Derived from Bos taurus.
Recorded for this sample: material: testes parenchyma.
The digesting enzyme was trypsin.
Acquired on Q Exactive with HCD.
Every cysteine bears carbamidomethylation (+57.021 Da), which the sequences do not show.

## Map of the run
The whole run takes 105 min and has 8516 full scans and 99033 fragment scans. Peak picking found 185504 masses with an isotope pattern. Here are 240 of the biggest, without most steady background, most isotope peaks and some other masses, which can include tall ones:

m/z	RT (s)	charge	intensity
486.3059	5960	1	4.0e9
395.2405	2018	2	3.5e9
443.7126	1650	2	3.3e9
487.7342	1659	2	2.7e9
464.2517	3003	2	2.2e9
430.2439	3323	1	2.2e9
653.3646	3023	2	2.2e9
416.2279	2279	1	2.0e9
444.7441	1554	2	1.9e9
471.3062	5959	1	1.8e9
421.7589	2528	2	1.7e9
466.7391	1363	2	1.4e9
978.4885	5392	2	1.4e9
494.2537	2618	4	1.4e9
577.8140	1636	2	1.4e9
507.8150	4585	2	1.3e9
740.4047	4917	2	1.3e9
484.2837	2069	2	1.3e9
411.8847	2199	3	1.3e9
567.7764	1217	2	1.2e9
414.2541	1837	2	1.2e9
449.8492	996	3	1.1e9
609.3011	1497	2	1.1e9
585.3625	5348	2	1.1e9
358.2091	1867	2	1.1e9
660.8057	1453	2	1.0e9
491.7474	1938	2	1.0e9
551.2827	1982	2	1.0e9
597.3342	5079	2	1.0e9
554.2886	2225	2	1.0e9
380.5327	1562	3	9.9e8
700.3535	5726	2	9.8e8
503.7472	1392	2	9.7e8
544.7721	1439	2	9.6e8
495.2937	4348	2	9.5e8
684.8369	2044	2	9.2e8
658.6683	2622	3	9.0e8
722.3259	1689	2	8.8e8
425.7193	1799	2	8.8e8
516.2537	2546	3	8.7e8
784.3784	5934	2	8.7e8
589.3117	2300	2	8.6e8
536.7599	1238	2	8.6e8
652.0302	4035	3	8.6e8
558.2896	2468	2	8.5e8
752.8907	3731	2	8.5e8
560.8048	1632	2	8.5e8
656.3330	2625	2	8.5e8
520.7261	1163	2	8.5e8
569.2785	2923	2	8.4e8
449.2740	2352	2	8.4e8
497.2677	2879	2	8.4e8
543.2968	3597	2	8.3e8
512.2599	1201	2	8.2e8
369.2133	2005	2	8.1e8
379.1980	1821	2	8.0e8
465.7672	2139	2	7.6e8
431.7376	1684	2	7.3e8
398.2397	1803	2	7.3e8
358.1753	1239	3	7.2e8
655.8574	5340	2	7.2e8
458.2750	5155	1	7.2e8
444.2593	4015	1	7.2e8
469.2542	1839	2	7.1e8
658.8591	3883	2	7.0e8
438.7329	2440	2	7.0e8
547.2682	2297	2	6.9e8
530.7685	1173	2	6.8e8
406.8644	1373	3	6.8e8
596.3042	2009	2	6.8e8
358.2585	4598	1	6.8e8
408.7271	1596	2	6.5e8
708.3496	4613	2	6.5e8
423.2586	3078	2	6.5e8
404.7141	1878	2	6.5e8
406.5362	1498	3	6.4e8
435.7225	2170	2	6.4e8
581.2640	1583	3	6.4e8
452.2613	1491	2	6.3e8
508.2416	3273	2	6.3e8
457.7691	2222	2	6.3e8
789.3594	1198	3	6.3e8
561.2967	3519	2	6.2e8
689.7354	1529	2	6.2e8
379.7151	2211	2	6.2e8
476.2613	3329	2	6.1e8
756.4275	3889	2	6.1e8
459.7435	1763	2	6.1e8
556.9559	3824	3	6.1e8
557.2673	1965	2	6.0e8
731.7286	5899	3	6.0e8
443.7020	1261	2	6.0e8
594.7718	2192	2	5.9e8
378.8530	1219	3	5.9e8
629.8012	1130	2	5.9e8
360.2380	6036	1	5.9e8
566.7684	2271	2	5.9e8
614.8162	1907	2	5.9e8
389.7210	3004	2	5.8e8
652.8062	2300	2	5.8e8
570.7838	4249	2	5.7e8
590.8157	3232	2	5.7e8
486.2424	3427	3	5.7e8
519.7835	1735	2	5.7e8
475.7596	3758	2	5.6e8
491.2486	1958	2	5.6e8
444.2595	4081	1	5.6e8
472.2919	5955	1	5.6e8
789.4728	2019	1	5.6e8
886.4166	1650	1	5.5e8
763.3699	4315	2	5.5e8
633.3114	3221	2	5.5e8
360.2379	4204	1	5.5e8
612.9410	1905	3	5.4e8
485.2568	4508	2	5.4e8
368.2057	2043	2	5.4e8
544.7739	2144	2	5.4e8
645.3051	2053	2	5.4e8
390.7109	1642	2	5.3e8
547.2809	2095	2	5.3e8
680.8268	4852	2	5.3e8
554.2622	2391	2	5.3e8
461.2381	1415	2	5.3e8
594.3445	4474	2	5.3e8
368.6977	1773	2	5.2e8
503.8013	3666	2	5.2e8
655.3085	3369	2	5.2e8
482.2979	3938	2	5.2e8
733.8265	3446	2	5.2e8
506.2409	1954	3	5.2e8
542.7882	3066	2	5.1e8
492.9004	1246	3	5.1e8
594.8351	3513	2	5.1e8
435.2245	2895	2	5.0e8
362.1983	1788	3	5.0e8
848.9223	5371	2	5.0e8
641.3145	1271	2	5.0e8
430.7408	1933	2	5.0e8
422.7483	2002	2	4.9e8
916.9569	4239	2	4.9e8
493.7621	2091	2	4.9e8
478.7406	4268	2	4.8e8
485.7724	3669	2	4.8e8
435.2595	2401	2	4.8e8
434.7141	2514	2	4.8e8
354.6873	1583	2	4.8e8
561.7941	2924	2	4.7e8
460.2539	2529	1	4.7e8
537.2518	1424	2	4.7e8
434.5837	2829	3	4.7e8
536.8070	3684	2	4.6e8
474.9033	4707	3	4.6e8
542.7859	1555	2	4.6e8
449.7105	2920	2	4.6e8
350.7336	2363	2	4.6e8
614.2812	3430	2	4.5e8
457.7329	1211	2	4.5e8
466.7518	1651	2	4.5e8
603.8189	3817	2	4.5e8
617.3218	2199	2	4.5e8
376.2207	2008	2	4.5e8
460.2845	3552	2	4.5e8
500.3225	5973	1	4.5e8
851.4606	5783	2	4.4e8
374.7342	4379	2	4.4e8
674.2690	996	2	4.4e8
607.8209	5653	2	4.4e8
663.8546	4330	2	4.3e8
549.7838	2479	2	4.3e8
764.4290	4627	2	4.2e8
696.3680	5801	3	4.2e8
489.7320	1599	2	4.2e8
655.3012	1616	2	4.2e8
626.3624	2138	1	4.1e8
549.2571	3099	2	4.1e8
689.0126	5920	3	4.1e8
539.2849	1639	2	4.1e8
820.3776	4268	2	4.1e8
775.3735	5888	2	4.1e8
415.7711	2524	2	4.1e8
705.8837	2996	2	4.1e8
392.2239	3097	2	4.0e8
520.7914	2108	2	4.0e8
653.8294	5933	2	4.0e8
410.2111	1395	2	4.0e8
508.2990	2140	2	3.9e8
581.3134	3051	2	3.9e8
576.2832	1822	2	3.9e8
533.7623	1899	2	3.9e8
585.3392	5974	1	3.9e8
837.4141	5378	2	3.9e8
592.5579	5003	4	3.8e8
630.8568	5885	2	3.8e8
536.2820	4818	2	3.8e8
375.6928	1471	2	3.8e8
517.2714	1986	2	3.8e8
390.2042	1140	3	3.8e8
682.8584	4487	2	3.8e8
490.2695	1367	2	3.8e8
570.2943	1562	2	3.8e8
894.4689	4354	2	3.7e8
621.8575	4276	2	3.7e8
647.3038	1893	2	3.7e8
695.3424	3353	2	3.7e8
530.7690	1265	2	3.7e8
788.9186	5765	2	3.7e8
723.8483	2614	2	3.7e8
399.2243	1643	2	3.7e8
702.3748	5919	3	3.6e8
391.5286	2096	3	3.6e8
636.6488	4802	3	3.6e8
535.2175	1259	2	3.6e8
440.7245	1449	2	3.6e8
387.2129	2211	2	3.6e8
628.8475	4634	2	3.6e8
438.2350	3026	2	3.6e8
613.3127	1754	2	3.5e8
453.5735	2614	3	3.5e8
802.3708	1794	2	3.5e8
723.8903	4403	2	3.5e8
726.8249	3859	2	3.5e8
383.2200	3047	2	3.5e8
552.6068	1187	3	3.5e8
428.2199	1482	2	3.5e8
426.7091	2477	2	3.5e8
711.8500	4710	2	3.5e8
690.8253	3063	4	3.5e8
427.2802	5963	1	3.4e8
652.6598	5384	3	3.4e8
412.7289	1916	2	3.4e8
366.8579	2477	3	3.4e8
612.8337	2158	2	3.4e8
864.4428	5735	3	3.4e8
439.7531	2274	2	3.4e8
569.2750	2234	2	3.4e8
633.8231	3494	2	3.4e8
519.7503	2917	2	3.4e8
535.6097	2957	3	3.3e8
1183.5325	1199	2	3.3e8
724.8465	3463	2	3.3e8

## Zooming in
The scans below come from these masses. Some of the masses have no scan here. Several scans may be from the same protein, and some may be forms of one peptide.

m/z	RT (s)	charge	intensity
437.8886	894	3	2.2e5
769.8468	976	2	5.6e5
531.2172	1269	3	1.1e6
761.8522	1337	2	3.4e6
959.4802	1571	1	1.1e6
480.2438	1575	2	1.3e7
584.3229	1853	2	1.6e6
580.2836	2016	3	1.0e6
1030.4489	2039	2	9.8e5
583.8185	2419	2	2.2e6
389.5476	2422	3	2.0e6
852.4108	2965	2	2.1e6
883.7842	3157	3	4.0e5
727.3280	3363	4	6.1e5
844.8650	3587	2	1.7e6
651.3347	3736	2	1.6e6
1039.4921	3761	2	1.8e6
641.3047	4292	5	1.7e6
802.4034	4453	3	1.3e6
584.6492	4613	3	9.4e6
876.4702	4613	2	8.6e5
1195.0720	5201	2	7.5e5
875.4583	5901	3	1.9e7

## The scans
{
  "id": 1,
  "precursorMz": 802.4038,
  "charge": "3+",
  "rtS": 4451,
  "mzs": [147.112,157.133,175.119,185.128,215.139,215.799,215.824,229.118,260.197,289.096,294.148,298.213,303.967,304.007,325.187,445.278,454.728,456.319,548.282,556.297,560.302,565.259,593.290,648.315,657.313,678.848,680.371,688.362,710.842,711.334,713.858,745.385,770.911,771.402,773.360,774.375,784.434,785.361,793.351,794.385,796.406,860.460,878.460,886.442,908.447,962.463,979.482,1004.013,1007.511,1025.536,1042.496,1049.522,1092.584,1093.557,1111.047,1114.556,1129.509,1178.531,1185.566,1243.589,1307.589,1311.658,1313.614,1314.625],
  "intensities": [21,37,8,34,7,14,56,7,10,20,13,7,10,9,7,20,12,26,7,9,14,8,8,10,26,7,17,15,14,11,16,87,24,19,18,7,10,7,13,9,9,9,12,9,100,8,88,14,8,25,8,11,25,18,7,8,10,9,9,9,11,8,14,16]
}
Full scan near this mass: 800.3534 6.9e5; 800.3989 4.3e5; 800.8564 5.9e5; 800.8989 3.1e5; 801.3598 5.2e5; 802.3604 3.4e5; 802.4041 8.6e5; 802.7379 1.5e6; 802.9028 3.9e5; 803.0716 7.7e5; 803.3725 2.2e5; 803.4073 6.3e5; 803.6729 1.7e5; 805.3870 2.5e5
Assignment: ALSAVHTPTFCQLAYGQDGQLK
P(correct): 0.99
Assigned peaks: 147.112 y(1)+, 260.197 y(2)+, 445.278 y(4)+, 560.302 y(5)+, 688.362 y(6)+, 745.385 y(7)+, 908.447 y(8)+, 454.728 y(8)++, 979.482 y(9)+, 1092.584 y(10)+, 1111.047 y(20)++, 185.128 b(2)+, 680.371 b(7)+, 878.460 b(9)+, 1025.536 b(10)+, 1185.566 b(11)+, 593.290 b(11)++, 1313.614 b(12)+, 657.313 b(12)++, 713.858 b(13)++, 962.463 y(9)-NH3+, 325.187 b(4)-H2O+, 860.460 b(9)-H2O+, 1007.511 b(10)-H2O+, 648.315 b(12)-H2O++, 157.133 a(2)+, 796.406 parent-H2O+++, 289.096 int CQ, 1314.625 b(12)+ iso1

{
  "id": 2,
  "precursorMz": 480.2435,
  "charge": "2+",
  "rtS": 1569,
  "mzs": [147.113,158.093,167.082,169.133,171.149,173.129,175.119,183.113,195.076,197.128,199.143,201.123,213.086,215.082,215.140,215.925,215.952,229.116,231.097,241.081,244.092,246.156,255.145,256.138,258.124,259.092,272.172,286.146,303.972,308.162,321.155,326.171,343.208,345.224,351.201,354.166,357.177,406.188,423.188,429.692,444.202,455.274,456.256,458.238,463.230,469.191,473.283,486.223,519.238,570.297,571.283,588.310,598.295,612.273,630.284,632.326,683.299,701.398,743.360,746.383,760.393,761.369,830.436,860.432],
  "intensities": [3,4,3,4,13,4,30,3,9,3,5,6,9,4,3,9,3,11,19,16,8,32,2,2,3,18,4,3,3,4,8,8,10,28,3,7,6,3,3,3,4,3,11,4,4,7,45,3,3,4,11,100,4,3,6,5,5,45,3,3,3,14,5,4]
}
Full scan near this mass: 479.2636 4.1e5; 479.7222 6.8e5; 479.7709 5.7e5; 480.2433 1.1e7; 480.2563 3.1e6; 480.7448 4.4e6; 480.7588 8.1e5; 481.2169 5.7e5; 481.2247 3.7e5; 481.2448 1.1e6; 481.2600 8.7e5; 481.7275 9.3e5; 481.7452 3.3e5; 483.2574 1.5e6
Assignment: EEIDQVAR
P(correct): 0.99
Assigned peaks: 175.119 y(1)+, 246.156 y(2)+, 345.224 y(3)+, 473.283 y(4)+, 588.310 y(5)+, 701.398 y(6)+, 351.201 y(6)++, 830.436 y(7)+, 259.092 b(2)+, 158.093 y(1)-NH3+, 455.274 y(4)-H2O+, 456.256 y(4)-NH3+, 570.297 y(5)-H2O+, 571.283 y(5)-NH3+, 286.146 y(5)-NH3++, 241.081 b(2)-H2O+, 354.166 b(3)-H2O+, 469.191 b(4)-H2O+, 231.097 a(2)+, 201.123 int ID-CO, 229.116 int ID, 244.092 int DQ, 357.177 int IDQ, 486.223 int EIDQ
Probable co-eluting peptide: VVELENEK (2+, m/z 480.26): 147.113 y(1)+, 199.143 b(2)+, 519.238 y(4)+, 632.326 y(5)+, 761.369 y(6)+, 860.432 y(7)+

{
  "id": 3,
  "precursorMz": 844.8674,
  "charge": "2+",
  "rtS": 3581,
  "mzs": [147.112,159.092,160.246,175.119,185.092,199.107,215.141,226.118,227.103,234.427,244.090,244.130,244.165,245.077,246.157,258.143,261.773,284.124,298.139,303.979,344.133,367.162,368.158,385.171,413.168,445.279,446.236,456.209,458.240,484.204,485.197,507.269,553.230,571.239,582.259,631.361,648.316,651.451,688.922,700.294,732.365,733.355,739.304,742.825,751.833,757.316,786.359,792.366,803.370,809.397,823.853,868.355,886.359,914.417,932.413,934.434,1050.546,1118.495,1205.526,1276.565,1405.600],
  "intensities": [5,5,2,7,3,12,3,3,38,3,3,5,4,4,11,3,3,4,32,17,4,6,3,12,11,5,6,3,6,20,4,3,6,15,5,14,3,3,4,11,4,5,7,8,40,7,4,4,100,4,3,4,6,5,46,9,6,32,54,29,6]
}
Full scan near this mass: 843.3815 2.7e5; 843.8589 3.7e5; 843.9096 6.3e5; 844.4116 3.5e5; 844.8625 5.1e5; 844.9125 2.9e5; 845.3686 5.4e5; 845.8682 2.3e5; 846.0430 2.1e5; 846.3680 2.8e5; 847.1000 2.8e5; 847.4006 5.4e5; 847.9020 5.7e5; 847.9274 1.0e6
Assignment: ADPEASWEPMEAEAR
P(correct): 0.99
Assigned peaks: 175.119 y(1)+, 246.157 y(2)+, 446.236 y(4)+, 803.370 y(7)+, 932.413 y(8)+, 1118.495 y(9)+, 1205.526 y(10)+, 1276.565 y(11)+, 1405.600 y(12)+, 751.833 y(13)++, 284.124 b(3)+, 413.168 b(4)+, 484.204 b(5)+, 571.239 b(6)+, 757.316 b(7)+, 886.359 b(8)+, 742.825 y(13)-H2O++, 553.230 b(6)-H2O+, 739.304 b(7)-H2O+, 868.355 b(8)-H2O+, 385.171 a(4)+, 456.209 a(5)+, 199.107 int PE-CO, 227.103 int PE, 298.139 int PEA, 700.294 int PEASWE, 159.092 Imm-W

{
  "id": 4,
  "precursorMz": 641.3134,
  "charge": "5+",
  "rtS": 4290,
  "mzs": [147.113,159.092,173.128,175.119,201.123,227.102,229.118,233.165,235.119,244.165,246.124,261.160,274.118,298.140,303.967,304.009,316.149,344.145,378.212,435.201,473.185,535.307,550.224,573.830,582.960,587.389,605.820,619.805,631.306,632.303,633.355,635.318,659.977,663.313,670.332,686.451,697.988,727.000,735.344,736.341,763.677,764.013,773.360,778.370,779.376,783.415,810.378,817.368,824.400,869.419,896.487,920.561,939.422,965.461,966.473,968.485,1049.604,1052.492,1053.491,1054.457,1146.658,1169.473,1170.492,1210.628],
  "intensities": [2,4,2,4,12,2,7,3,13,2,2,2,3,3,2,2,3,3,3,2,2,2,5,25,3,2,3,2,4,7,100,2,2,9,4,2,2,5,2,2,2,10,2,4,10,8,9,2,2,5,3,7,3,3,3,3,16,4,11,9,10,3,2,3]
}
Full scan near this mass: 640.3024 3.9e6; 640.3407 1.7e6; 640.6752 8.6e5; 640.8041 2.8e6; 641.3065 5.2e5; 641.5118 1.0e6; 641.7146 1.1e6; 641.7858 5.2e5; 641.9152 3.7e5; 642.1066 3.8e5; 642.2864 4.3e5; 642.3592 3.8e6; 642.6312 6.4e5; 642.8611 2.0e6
Assignment: LFGHSQLIQSDDDVGDHQPFANAHDVLAR
P(correct): 0.90
Assigned peaks: 175.119 y(1)+, 1210.628 y(11)+, 605.820 y(11)++, 824.400 y(15)++, 582.960 y(16)+++, 697.988 y(19)+++, 727.000 y(20)+++, 261.160 b(2)+, 670.332 b(6)+, 783.415 b(7)+, 778.370 b(14)++, 233.165 a(2)+
Probable co-eluting peptide: LDDEFLDMER (2+, m/z 641.79): 229.118 b(2)+, 344.145 b(3)+, 435.201 y(3)+, 473.185 b(4)+, 663.313 y(5)+, 810.378 y(6)+, 939.422 y(7)+, 1054.457 y(8)+, 1169.473 y(9)+

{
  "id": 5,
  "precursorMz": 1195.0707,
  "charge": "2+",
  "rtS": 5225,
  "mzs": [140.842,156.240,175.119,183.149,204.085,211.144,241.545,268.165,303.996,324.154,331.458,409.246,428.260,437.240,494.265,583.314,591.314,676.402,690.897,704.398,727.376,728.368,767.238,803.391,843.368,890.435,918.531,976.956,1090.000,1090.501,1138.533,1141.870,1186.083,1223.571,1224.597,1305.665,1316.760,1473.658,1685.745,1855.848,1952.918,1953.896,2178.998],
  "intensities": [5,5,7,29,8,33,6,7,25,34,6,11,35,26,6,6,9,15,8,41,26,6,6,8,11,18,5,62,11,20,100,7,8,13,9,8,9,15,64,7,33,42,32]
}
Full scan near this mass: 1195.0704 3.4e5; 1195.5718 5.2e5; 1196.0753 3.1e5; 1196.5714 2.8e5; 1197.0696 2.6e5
Assignment: LPPEPGLPDSYGFEYPSDVGPR
P(correct): 0.99
Assigned peaks: 175.119 y(1)+, 428.260 y(4)+, 727.376 y(7)+, 890.435 y(8)+, 1473.658 y(13)+, 1685.745 y(15)+, 843.368 y(15)++, 1855.848 y(17)+, 1952.918 y(18)+, 976.956 y(18)++, 2178.998 y(20)+, 1090.000 y(20)++, 1138.533 y(21)++, 211.144 b(2)+, 437.240 b(4)+, 591.314 b(6)+, 704.398 b(7)+, 183.149 a(2)+, 409.246 a(4)+, 676.402 a(7)+, 268.165 int PGL, 324.154 int PPE, 1090.501 y(20)++ iso1

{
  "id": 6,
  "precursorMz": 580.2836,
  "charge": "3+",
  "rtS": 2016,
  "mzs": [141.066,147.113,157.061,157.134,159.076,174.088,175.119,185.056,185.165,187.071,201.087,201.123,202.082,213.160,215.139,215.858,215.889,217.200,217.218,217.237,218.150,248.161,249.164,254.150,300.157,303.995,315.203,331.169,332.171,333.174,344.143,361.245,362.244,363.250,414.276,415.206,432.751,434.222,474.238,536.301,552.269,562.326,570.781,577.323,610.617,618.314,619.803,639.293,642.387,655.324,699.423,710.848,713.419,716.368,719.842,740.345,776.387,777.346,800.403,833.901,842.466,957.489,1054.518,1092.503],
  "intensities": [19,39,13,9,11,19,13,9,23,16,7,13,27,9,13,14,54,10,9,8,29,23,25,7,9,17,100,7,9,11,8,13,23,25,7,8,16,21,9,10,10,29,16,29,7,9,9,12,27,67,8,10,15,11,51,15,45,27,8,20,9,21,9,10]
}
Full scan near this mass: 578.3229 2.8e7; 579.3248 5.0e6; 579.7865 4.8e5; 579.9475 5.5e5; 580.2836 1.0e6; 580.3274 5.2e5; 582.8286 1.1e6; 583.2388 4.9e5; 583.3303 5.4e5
Assignment: no peptide assigned
A peptide near this m/z would explain some peaks: NSDEADLVPAK (2+, m/z 579.79): 147.113 y(1)+, 202.082 b(2)+, 218.150 y(2)+, 315.203 y(3)+, 642.387 y(6)+, 713.419 y(7)+, 842.466 y(8)+, 957.489 y(9)+

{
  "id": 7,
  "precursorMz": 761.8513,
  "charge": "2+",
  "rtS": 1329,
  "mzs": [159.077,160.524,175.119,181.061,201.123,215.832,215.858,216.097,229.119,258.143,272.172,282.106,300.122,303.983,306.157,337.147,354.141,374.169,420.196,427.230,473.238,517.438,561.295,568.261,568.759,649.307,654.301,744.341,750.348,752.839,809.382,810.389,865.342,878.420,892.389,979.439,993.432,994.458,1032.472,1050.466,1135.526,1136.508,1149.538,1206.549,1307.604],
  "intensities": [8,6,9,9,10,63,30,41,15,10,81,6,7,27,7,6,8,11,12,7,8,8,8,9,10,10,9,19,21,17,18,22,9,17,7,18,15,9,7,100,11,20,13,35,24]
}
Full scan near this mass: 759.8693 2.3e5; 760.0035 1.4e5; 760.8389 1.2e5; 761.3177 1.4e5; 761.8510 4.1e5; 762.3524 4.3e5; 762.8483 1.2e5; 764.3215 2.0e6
Assignment: SQTGVGDQTTQNMR
P(correct): 0.99
Assigned peaks: 175.119 y(1)+, 306.157 y(2)+, 420.196 y(3)+, 649.307 y(5)+, 750.348 y(6)+, 878.420 y(7)+, 993.432 y(8)+, 1050.466 y(9)+, 1149.538 y(10)+, 1206.549 y(11)+, 1307.604 y(12)+, 654.301 y(12)++, 216.097 b(2)+, 374.169 b(4)+, 473.238 b(5)+, 1032.472 y(9)-H2O+, 300.122 b(3)-NH3+, 752.839 parent-H2O++, 159.077 int TG, 258.143 int TGV

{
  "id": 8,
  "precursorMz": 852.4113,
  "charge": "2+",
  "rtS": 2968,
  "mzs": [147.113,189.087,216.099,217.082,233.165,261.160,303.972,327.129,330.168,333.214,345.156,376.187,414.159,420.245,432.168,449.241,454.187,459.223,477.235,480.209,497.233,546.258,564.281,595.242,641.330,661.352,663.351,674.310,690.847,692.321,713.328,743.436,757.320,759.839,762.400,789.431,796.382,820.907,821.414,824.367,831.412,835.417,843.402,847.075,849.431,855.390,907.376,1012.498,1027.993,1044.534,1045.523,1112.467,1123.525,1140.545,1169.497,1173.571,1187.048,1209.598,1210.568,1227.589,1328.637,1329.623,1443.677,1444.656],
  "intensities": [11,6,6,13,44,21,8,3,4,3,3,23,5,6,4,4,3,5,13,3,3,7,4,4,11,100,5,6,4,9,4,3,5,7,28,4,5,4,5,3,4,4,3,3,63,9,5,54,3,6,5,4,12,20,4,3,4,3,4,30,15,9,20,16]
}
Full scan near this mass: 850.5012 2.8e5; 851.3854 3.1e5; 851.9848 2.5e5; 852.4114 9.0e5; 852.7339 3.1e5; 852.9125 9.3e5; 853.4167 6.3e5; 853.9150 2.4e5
Assignment: FLDTSQYSTPGSSSVK
P(correct): 0.99
Assigned peaks: 147.113 y(1)+, 333.214 y(3)+, 420.245 y(4)+, 661.352 y(7)+, 762.400 y(8)+, 849.431 y(9)+, 1012.498 y(10)+, 1140.545 y(11)+, 1227.589 y(12)+, 1328.637 y(13)+, 261.160 b(2)+, 376.187 b(3)+, 477.235 b(4)+, 692.321 b(6)+, 855.390 b(7)+, 1123.525 y(11)-NH3+, 1210.568 y(12)-NH3+, 713.328 y(14)-H2O++, 459.223 b(4)-H2O+, 546.258 b(5)-H2O+, 674.310 b(6)-H2O+, 233.165 a(2)+, 449.241 a(4)+, 843.402 parent-H2O++, 189.087 int TS, 216.099 int SQ, 217.082 int DT, 330.168 int LDT, 480.209 int TSQY

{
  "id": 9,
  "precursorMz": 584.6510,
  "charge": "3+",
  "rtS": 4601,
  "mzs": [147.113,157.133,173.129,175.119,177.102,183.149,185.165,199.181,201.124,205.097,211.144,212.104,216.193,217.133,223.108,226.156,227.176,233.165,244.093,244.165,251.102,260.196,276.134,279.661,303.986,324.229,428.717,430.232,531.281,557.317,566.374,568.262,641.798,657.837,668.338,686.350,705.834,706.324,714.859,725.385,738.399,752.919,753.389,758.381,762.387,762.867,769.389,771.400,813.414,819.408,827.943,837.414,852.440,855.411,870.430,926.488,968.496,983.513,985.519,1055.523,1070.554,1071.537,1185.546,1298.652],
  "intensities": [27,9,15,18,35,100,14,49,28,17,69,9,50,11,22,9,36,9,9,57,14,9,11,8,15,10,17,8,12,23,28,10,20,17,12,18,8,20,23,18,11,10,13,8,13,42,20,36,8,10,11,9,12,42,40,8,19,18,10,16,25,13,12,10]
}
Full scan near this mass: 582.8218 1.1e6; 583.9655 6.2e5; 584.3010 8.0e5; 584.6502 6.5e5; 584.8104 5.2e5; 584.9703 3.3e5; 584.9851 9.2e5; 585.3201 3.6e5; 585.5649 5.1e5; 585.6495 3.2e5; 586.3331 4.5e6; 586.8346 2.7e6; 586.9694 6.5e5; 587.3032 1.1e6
Assignment: PLLGGPFSLTTHTGEPK
P(correct): 0.99
Assigned peaks: 147.113 y(1)+, 244.165 y(2)+, 430.232 y(4)+, 531.281 y(5)+, 668.338 y(6)+, 769.389 y(7)+, 870.430 y(8)+, 983.513 y(9)+, 1070.554 y(10)+, 657.837 y(12)++, 686.350 y(13)++, 714.859 y(14)++, 771.400 y(15)++, 827.943 y(16)++, 211.144 b(2)+, 324.229 b(3)+, 226.156 y(2)-H2O+, 762.387 y(15)-H2O++, 183.149 a(2)+, 212.104 int GGP

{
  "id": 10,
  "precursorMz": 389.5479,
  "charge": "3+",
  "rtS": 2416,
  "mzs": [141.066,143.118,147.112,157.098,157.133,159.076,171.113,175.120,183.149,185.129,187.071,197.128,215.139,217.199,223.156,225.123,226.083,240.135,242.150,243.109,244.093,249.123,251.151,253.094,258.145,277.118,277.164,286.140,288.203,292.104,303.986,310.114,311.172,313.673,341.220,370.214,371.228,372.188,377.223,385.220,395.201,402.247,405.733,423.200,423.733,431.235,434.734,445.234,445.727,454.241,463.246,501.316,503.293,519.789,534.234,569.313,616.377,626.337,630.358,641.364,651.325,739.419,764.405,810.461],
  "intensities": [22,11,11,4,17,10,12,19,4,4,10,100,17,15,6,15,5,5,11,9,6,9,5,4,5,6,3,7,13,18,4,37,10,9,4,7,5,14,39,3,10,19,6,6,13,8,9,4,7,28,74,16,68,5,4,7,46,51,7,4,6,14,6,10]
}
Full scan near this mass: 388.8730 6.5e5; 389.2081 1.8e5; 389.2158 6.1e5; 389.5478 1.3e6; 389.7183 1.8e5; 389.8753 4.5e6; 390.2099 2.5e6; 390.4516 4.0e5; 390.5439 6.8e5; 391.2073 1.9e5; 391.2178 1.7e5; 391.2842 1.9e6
Assignment: ADGLALGGSHLR
P(correct): 0.99
Assigned peaks: 175.120 y(1)+, 288.203 y(2)+, 569.313 y(5)+, 626.337 y(6)+, 313.673 y(6)++, 739.419 y(7)+, 370.214 y(7)++, 810.461 y(8)+, 405.733 y(8)++, 187.071 b(2)+, 244.093 b(3)+, 226.083 b(3)-H2O+, 159.076 a(2)+

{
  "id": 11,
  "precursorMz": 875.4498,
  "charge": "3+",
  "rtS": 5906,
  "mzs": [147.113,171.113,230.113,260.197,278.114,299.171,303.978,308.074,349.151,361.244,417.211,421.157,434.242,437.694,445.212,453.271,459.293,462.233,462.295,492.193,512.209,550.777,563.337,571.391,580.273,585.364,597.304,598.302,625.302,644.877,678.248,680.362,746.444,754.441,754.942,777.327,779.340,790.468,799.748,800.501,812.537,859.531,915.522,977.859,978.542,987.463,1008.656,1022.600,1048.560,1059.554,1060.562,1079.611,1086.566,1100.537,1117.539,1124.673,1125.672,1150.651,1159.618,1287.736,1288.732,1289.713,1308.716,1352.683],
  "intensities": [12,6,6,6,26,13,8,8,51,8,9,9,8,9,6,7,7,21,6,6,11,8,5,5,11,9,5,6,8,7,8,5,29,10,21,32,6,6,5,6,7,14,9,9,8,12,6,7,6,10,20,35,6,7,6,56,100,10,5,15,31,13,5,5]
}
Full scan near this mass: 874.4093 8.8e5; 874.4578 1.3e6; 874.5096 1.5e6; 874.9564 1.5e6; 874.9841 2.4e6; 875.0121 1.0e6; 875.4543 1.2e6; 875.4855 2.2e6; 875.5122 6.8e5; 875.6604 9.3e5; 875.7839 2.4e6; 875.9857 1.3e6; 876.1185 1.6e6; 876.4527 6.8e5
Assignment: M[Oxidation]CLAADVPLIESGTAGYLGQVTTIK
P(correct): 0.99
Assigned peaks: 147.113 y(1)+, 260.197 y(2)+, 361.244 y(3)+, 462.295 y(4)+, 746.444 y(7)+, 859.531 y(8)+, 1079.611 y(10)+, 1150.651 y(11)+, 1308.716 y(13)+, 308.074 b(2)+, 421.157 b(3)+, 492.193 b(4)+, 777.327 b(7)+, 987.463 b(9)+, 230.113 int GTA, 299.171 int LGQ, 453.271 int PLIE
Probable co-eluting peptide: YNALYPLDGLAVVNVK (2+, m/z 874.99): 278.114 b(2)+, 349.151 b(3)+, 459.293 y(4)+, 462.233 b(4)+, 625.302 b(5)+, 1124.673 y(11)+, 1287.736 y(12)+

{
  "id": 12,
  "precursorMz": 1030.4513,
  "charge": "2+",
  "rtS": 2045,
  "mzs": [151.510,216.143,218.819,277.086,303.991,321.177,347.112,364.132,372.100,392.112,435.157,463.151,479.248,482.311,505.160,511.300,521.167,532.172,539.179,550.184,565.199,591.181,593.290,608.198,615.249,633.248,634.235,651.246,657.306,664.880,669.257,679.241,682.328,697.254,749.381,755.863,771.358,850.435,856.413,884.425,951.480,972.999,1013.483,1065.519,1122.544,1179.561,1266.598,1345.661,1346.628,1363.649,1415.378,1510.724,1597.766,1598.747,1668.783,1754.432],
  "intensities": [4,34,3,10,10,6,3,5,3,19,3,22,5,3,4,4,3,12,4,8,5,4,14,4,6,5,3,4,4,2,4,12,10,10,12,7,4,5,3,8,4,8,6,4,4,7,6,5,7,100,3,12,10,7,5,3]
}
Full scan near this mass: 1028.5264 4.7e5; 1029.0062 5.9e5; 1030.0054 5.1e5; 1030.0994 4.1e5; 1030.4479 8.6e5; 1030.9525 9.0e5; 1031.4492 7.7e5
Assignment: M[Oxidation]EDASFPSGGNTTGVNSASSK
P(correct): 0.99
Assigned peaks: 321.177 y(3)+, 479.248 y(5)+, 593.290 y(6)+, 749.381 y(8)+, 850.435 y(9)+, 951.480 y(10)+, 1065.519 y(11)+, 1122.544 y(12)+, 1179.561 y(13)+, 1266.598 y(14)+, 1363.649 y(15)+, 682.328 y(15)++, 1510.724 y(16)+, 755.863 y(16)++, 1597.766 y(17)+, 1668.783 y(18)+, 277.086 b(2)+, 392.112 b(3)+, 463.151 b(4)+, 550.184 b(5)+, 697.254 b(6)+, 1346.628 y(15)-NH3+, 532.172 b(5)-H2O+, 679.241 b(6)-H2O+, 435.157 a(4)+, 669.257 a(6)+

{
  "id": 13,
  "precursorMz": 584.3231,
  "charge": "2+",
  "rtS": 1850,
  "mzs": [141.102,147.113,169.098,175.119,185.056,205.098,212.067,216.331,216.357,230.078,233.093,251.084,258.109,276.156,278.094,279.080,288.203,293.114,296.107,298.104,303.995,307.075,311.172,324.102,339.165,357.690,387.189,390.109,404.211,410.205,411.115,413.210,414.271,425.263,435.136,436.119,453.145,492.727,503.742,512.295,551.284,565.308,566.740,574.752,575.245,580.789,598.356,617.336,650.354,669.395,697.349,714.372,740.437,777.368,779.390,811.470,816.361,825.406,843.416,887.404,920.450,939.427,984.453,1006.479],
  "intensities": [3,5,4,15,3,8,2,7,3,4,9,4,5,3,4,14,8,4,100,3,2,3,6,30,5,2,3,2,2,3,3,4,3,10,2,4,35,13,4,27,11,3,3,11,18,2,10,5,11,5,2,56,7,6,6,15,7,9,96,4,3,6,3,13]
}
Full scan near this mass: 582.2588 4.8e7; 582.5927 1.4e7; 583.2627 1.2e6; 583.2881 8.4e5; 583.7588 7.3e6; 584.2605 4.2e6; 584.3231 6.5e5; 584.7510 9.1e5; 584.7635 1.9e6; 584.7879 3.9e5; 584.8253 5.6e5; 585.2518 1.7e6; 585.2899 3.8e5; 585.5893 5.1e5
Assignment: EAGVAAAPSPAVK
P(correct): 0.90
Assigned peaks: 147.113 y(1)+, 414.271 y(4)+, 598.356 y(6)+, 669.395 y(7)+, 740.437 y(8)+, 811.470 y(9)+, 258.109 b(3)+, 339.165 b(4)-H2O+, 410.205 b(5)-H2O+

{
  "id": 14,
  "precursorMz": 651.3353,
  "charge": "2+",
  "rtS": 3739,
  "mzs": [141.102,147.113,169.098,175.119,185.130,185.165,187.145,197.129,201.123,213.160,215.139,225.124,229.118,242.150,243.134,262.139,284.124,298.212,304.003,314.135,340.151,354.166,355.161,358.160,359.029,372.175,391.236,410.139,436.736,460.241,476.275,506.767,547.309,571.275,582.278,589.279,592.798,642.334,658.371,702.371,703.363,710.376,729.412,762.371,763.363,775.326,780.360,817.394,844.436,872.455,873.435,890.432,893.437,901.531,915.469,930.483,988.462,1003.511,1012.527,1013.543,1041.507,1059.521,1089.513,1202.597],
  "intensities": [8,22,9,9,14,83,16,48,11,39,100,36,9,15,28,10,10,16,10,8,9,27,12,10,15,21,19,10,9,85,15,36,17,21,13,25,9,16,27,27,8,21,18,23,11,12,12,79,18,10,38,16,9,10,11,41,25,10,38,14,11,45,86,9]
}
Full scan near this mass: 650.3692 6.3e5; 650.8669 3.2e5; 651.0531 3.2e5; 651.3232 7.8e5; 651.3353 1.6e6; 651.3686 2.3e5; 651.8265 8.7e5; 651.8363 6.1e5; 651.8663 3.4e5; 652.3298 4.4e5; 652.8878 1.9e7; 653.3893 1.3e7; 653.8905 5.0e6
Assignment: VLTDYYASLEK
P(correct): 0.99
Assigned peaks: 147.113 y(1)+, 476.275 y(4)+, 547.309 y(5)+, 710.376 y(6)+, 873.435 y(7)+, 988.462 y(8)+, 1089.513 y(9)+, 1202.597 y(10)+, 213.160 b(2)+, 592.798 y(10)-H2O++, 185.165 a(2)+, 642.334 parent-H2O++
Probable co-eluting peptide: EIEIDIEPTDK (2+, m/z 651.33): 243.134 b(2)+, 262.139 y(2)+, 372.175 b(3)+, 460.241 y(4)+, 702.371 y(6)+, 817.394 y(7)+, 930.483 y(8)+, 1059.521 y(9)+

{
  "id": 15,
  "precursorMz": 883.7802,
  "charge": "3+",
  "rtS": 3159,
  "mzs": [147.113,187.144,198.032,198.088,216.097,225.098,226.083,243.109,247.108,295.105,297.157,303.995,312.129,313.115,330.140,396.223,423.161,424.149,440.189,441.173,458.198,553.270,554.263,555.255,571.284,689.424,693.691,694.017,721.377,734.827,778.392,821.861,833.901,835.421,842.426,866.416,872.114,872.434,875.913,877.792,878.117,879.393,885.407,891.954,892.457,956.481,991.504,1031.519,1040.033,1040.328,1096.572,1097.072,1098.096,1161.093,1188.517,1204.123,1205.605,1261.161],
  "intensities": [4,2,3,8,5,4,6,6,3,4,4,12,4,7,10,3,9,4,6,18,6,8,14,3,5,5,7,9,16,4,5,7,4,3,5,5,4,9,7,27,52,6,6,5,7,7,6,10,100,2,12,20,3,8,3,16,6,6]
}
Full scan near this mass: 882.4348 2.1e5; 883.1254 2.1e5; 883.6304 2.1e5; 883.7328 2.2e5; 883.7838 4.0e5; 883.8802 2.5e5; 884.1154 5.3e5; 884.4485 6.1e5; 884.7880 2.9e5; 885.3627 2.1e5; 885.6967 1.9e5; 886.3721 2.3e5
Assignment: QNSQLPAQVQNGPSQEELEIQRR
P(correct): 0.90
Assigned peaks: 721.377 y(12)++, 778.392 y(13)++, 842.426 y(14)++, 891.954 y(15)++, 991.504 y(17)++, 1040.033 y(18)++, 1096.572 y(19)++, 1204.123 y(21)++, 243.109 b(2)+, 330.140 b(3)+, 458.198 b(4)+, 571.284 b(5)+, 833.901 y(14)-NH3++, 1031.519 y(18)-NH3++, 225.098 b(2)-H2O+, 226.083 b(2)-NH3+, 312.129 b(3)-H2O+, 313.115 b(3)-NH3+, 440.189 b(4)-H2O+, 441.173 b(4)-NH3+, 553.270 b(5)-H2O+, 554.263 b(5)-NH3+, 877.792 parent-H2O+++, 878.117 parent-NH3+++, 198.088 int SQ-H2O, 216.097 int SQ, 297.157 int PAQ, 396.223 int PAQV, 892.457 y(15)++ iso1, 1097.072 y(19)++ iso1

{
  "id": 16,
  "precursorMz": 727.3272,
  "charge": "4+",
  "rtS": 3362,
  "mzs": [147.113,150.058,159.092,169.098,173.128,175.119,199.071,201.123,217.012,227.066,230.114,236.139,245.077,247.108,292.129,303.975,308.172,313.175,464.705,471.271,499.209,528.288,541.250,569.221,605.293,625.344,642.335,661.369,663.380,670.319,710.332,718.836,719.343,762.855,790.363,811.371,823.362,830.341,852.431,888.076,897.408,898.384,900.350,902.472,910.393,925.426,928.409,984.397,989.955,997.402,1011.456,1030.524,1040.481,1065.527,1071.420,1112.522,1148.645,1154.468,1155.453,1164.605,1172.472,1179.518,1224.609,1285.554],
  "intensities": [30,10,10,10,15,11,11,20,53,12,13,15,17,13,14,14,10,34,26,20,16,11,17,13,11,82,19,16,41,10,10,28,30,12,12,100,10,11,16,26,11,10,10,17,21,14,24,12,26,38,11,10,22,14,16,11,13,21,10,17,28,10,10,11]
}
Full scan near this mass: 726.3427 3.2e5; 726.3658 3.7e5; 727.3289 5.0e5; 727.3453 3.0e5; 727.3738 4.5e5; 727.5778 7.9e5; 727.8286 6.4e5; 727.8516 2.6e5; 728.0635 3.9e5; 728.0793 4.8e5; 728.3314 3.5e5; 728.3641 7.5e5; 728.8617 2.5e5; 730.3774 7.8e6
Assignment: EDPERSDVEDLPAFEHGGGEDPGPGAAR
P(correct): 0.90
Assigned peaks: 175.119 y(1)+, 471.271 y(5)+, 236.139 y(5)++, 528.288 y(6)+, 625.344 y(7)+, 313.175 y(7)++, 1040.481 y(12)+, 762.855 y(16)++, 811.371 y(17)++, 541.250 y(17)+++, 925.426 y(19)++, 989.955 y(20)++, 888.076 y(26)+++, 245.077 b(2)+, 928.409 b(8)+, 464.705 b(8)++, 1172.472 b(10)+, 1285.554 b(11)+, 227.066 b(2)-H2O+, 910.393 b(8)-H2O+, 1154.468 b(10)-H2O+, 1155.453 b(10)-NH3+, 169.098 int PA

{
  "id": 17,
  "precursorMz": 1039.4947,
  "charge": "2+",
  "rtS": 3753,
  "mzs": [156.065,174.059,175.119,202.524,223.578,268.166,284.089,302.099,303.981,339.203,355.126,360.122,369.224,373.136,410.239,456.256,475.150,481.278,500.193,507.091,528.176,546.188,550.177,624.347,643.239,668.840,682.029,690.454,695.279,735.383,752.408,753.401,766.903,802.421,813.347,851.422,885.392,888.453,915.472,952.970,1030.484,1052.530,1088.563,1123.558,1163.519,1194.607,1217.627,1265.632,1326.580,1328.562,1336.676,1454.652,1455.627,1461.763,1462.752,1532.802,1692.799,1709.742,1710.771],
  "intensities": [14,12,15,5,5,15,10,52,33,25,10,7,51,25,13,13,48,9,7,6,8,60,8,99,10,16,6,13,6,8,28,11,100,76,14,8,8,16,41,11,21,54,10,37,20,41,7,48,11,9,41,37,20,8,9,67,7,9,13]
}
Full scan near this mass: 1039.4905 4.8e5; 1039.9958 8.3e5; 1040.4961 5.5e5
Assignment: [Acetyl]-MEGDAPVAAAAHYQPASPPR
P(correct): 0.99
Assigned peaks: 175.119 y(1)+, 369.224 y(3)+, 456.256 y(4)+, 624.347 y(6)+, 752.408 y(7)+, 915.472 y(8)+, 1052.530 y(9)+, 1123.558 y(10)+, 1194.607 y(11)+, 1265.632 y(12)+, 1336.676 y(13)+, 668.840 y(13)++, 1532.802 y(15)+, 766.903 y(15)++, 802.421 y(16)++, 888.453 y(18)++, 952.970 y(19)++, 174.059 b(1)+, 360.122 b(3)+, 475.150 b(4)+, 546.188 b(5)+, 643.239 b(6)+, 813.347 b(8)+, 1163.519 b(12)+, 1326.580 b(13)+, 1454.652 b(14)+, 1709.742 b(17)+, 735.383 y(7)-NH3+, 851.422 y(17)-NH3++, 528.176 b(5)-H2O+, 1030.484 parent-H2O++, 268.166 int APV, 284.089 int EGD-H2O, 302.099 int EGD, 339.203 int APVA, 373.136 int EGDA, 410.239 int PVAAA, 481.278 int PVAAAA

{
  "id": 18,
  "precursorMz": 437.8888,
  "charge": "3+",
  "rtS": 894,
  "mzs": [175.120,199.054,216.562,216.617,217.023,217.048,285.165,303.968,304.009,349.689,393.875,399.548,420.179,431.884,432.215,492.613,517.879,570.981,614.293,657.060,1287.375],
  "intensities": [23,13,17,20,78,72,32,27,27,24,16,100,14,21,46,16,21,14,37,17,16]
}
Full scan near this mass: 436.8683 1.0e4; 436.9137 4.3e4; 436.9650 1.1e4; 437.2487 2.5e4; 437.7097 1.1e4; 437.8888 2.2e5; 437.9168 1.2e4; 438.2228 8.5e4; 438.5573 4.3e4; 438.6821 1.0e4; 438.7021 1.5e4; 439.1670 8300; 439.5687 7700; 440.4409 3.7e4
Assignment: DLRNDEHTRR
P(correct): 0.80
Assigned peaks: 175.120 y(1)+, 285.165 y(4)++, 349.689 y(5)++, 399.548 y(9)+++, 614.293 b(5)+, 431.884 parent-H2O+++, 432.215 parent-NH3+++

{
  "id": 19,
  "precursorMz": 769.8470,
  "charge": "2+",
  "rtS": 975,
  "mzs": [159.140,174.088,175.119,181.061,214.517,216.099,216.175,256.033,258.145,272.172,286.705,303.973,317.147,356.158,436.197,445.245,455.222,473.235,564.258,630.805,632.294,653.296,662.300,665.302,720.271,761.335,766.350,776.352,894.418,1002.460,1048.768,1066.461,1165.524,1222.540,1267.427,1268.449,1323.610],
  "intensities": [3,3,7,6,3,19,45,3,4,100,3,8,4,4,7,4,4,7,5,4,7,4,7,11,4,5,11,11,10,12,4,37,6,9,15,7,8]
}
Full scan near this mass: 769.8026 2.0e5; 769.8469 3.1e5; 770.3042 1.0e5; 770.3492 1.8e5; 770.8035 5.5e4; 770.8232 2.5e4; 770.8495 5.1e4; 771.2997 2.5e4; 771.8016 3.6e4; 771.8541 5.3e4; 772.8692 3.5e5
Compared with scan 7, the neutral mass is about 15.99 Da heavier. The peaks in common include scan 7's b(2)+, b(5)+ and y(1)+. Moved by the same mass: scan 7's y(3)+ to 436.197, y(5)+ to 665.302, y(6)+ to 766.350, y(7)+ to 894.418, y(9)+ to 1066.461.
Assignment: SQTGVGDQTTQNM[Oxidation]R
P(correct): 0.99
Assigned peaks: 175.119 y(1)+, 436.197 y(3)+, 564.258 y(4)+, 665.302 y(5)+, 766.350 y(6)+, 894.418 y(7)+, 1066.461 y(9)+, 1165.524 y(10)+, 1222.540 y(11)+, 1323.610 y(12)+, 662.300 y(12)++, 216.099 b(2)+, 317.147 b(3)+, 473.235 b(5)+, 1002.460 y(9)-CH4SO+, 653.296 y(12)-H2O++, 356.158 b(4)-H2O+, 455.222 b(5)-H2O+, 761.335 parent-NH3++, 258.145 int TGV

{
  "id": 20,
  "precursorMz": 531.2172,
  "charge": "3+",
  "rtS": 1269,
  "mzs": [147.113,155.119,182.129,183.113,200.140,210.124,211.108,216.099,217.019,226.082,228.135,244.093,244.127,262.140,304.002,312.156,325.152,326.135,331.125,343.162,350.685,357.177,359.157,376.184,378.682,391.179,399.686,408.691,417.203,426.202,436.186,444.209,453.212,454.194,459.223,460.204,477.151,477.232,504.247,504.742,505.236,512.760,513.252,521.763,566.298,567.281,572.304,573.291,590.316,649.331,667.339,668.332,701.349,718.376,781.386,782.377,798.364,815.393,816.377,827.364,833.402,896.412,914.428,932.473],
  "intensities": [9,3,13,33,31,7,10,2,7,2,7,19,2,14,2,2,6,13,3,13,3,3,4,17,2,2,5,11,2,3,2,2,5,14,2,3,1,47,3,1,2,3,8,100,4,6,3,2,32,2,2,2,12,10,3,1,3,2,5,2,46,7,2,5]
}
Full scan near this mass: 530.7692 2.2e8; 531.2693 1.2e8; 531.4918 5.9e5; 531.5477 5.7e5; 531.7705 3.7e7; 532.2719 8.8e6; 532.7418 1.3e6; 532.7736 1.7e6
Assignment: unknown
A peptide near this m/z would explain some peaks: QVDQLTNDK (2+, m/z 530.77): 147.113 y(1)+, 228.135 b(2)+, 262.140 y(2)+, 343.162 b(3)+, 376.184 y(3)+, 477.232 y(4)+, 590.316 y(5)+, 718.376 y(6)+, 833.402 y(7)+, 914.428 b(8)+, 932.473 y(8)+

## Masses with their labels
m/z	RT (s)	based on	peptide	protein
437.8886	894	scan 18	DLRNDEHTRR (uncertain)	RHOA, if the peptide is right
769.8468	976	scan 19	SQTGVGDQTTQNM[Oxidation]R	EXOC4
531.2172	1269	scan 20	unknown	-
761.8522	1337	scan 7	SQTGVGDQTTQNMR	EXOC4
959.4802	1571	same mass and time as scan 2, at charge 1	EEIDQVAR	SCO1
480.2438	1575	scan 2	EEIDQVAR	SCO1
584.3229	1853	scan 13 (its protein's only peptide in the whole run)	EAGVAAAPSPAVK	C25H7orf50 (rests on one peptide)
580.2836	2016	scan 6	unknown	-
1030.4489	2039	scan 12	M[Oxidation]EDASFPSGGNTTGVNSASSK	ENAH
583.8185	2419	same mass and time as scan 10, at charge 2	ADGLALGGSHLR	RAVER1
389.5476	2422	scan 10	ADGLALGGSHLR	RAVER1
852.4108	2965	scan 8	FLDTSQYSTPGSSSVK	EXOC4
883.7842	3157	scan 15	QNSQLPAQVQNGPSQEELEIQRR	ENAH
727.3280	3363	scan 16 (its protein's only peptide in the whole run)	EDPERSDVEDLPAFEHGGGEDPGPGAAR	TRAPPC12 (rests on one peptide)
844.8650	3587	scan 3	ADPEASWEPMEAEAR	UBA2
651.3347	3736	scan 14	VLTDYYASLEK	PAPSS2
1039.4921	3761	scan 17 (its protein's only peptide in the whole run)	[Acetyl]-MEGDAPVAAAAHYQPASPPR	NTAQ1 (rests on one peptide)
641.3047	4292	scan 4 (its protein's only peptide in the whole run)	LFGHSQLIQSDDDVGDHQPFANAHDVLAR	TMEM9B (rests on one peptide)
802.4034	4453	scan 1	ALSAVHTPTFCQLAYGQDGQLK	RAVER1
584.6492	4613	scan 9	PLLGGPFSLTTHTGEPK	SCO1
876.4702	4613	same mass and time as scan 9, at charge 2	PLLGGPFSLTTHTGEPK	SCO1
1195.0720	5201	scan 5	LPPEPGLPDSYGFEYPSDVGPR	RAVER1
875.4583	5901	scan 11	M[Oxidation]CLAADVPLIESGTAGYLGQVTTIK	UBA2

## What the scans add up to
- Scans 1, 5 and 10: 3 peptides of Ribonucleoprotein PTB-binding 1 (RAVER1, A0A3Q1MGH1). These scans cover residues 258-279, 299-310 and 594-615 of its 772 residues.
- Scans 2 and 9: 2 peptides of Protein SCO1 homolog, mitochondrial (SCO1, A1A4J8). These scans cover residues 138-154 and 236-243 of its 305 residues.
- Scans 3 and 11: 2 peptides of SUMO-activating enzyme subunit 2 (UBA2, A4FV12). These scans cover residues 128-152 and 211-225 of its 640 residues.
- Scans 7, 8 and 19: 2 peptides of Exocyst complex component Sec8 (EXOC4, A6QLD1). These scans cover residues 242-257 and 936-949 of its 975 residues.
- Scans 12 and 15: 2 peptides of Protein enabled homolog (ENAH, F1N214). These scans cover residues 141-163 and 634-654 of its 797 residues.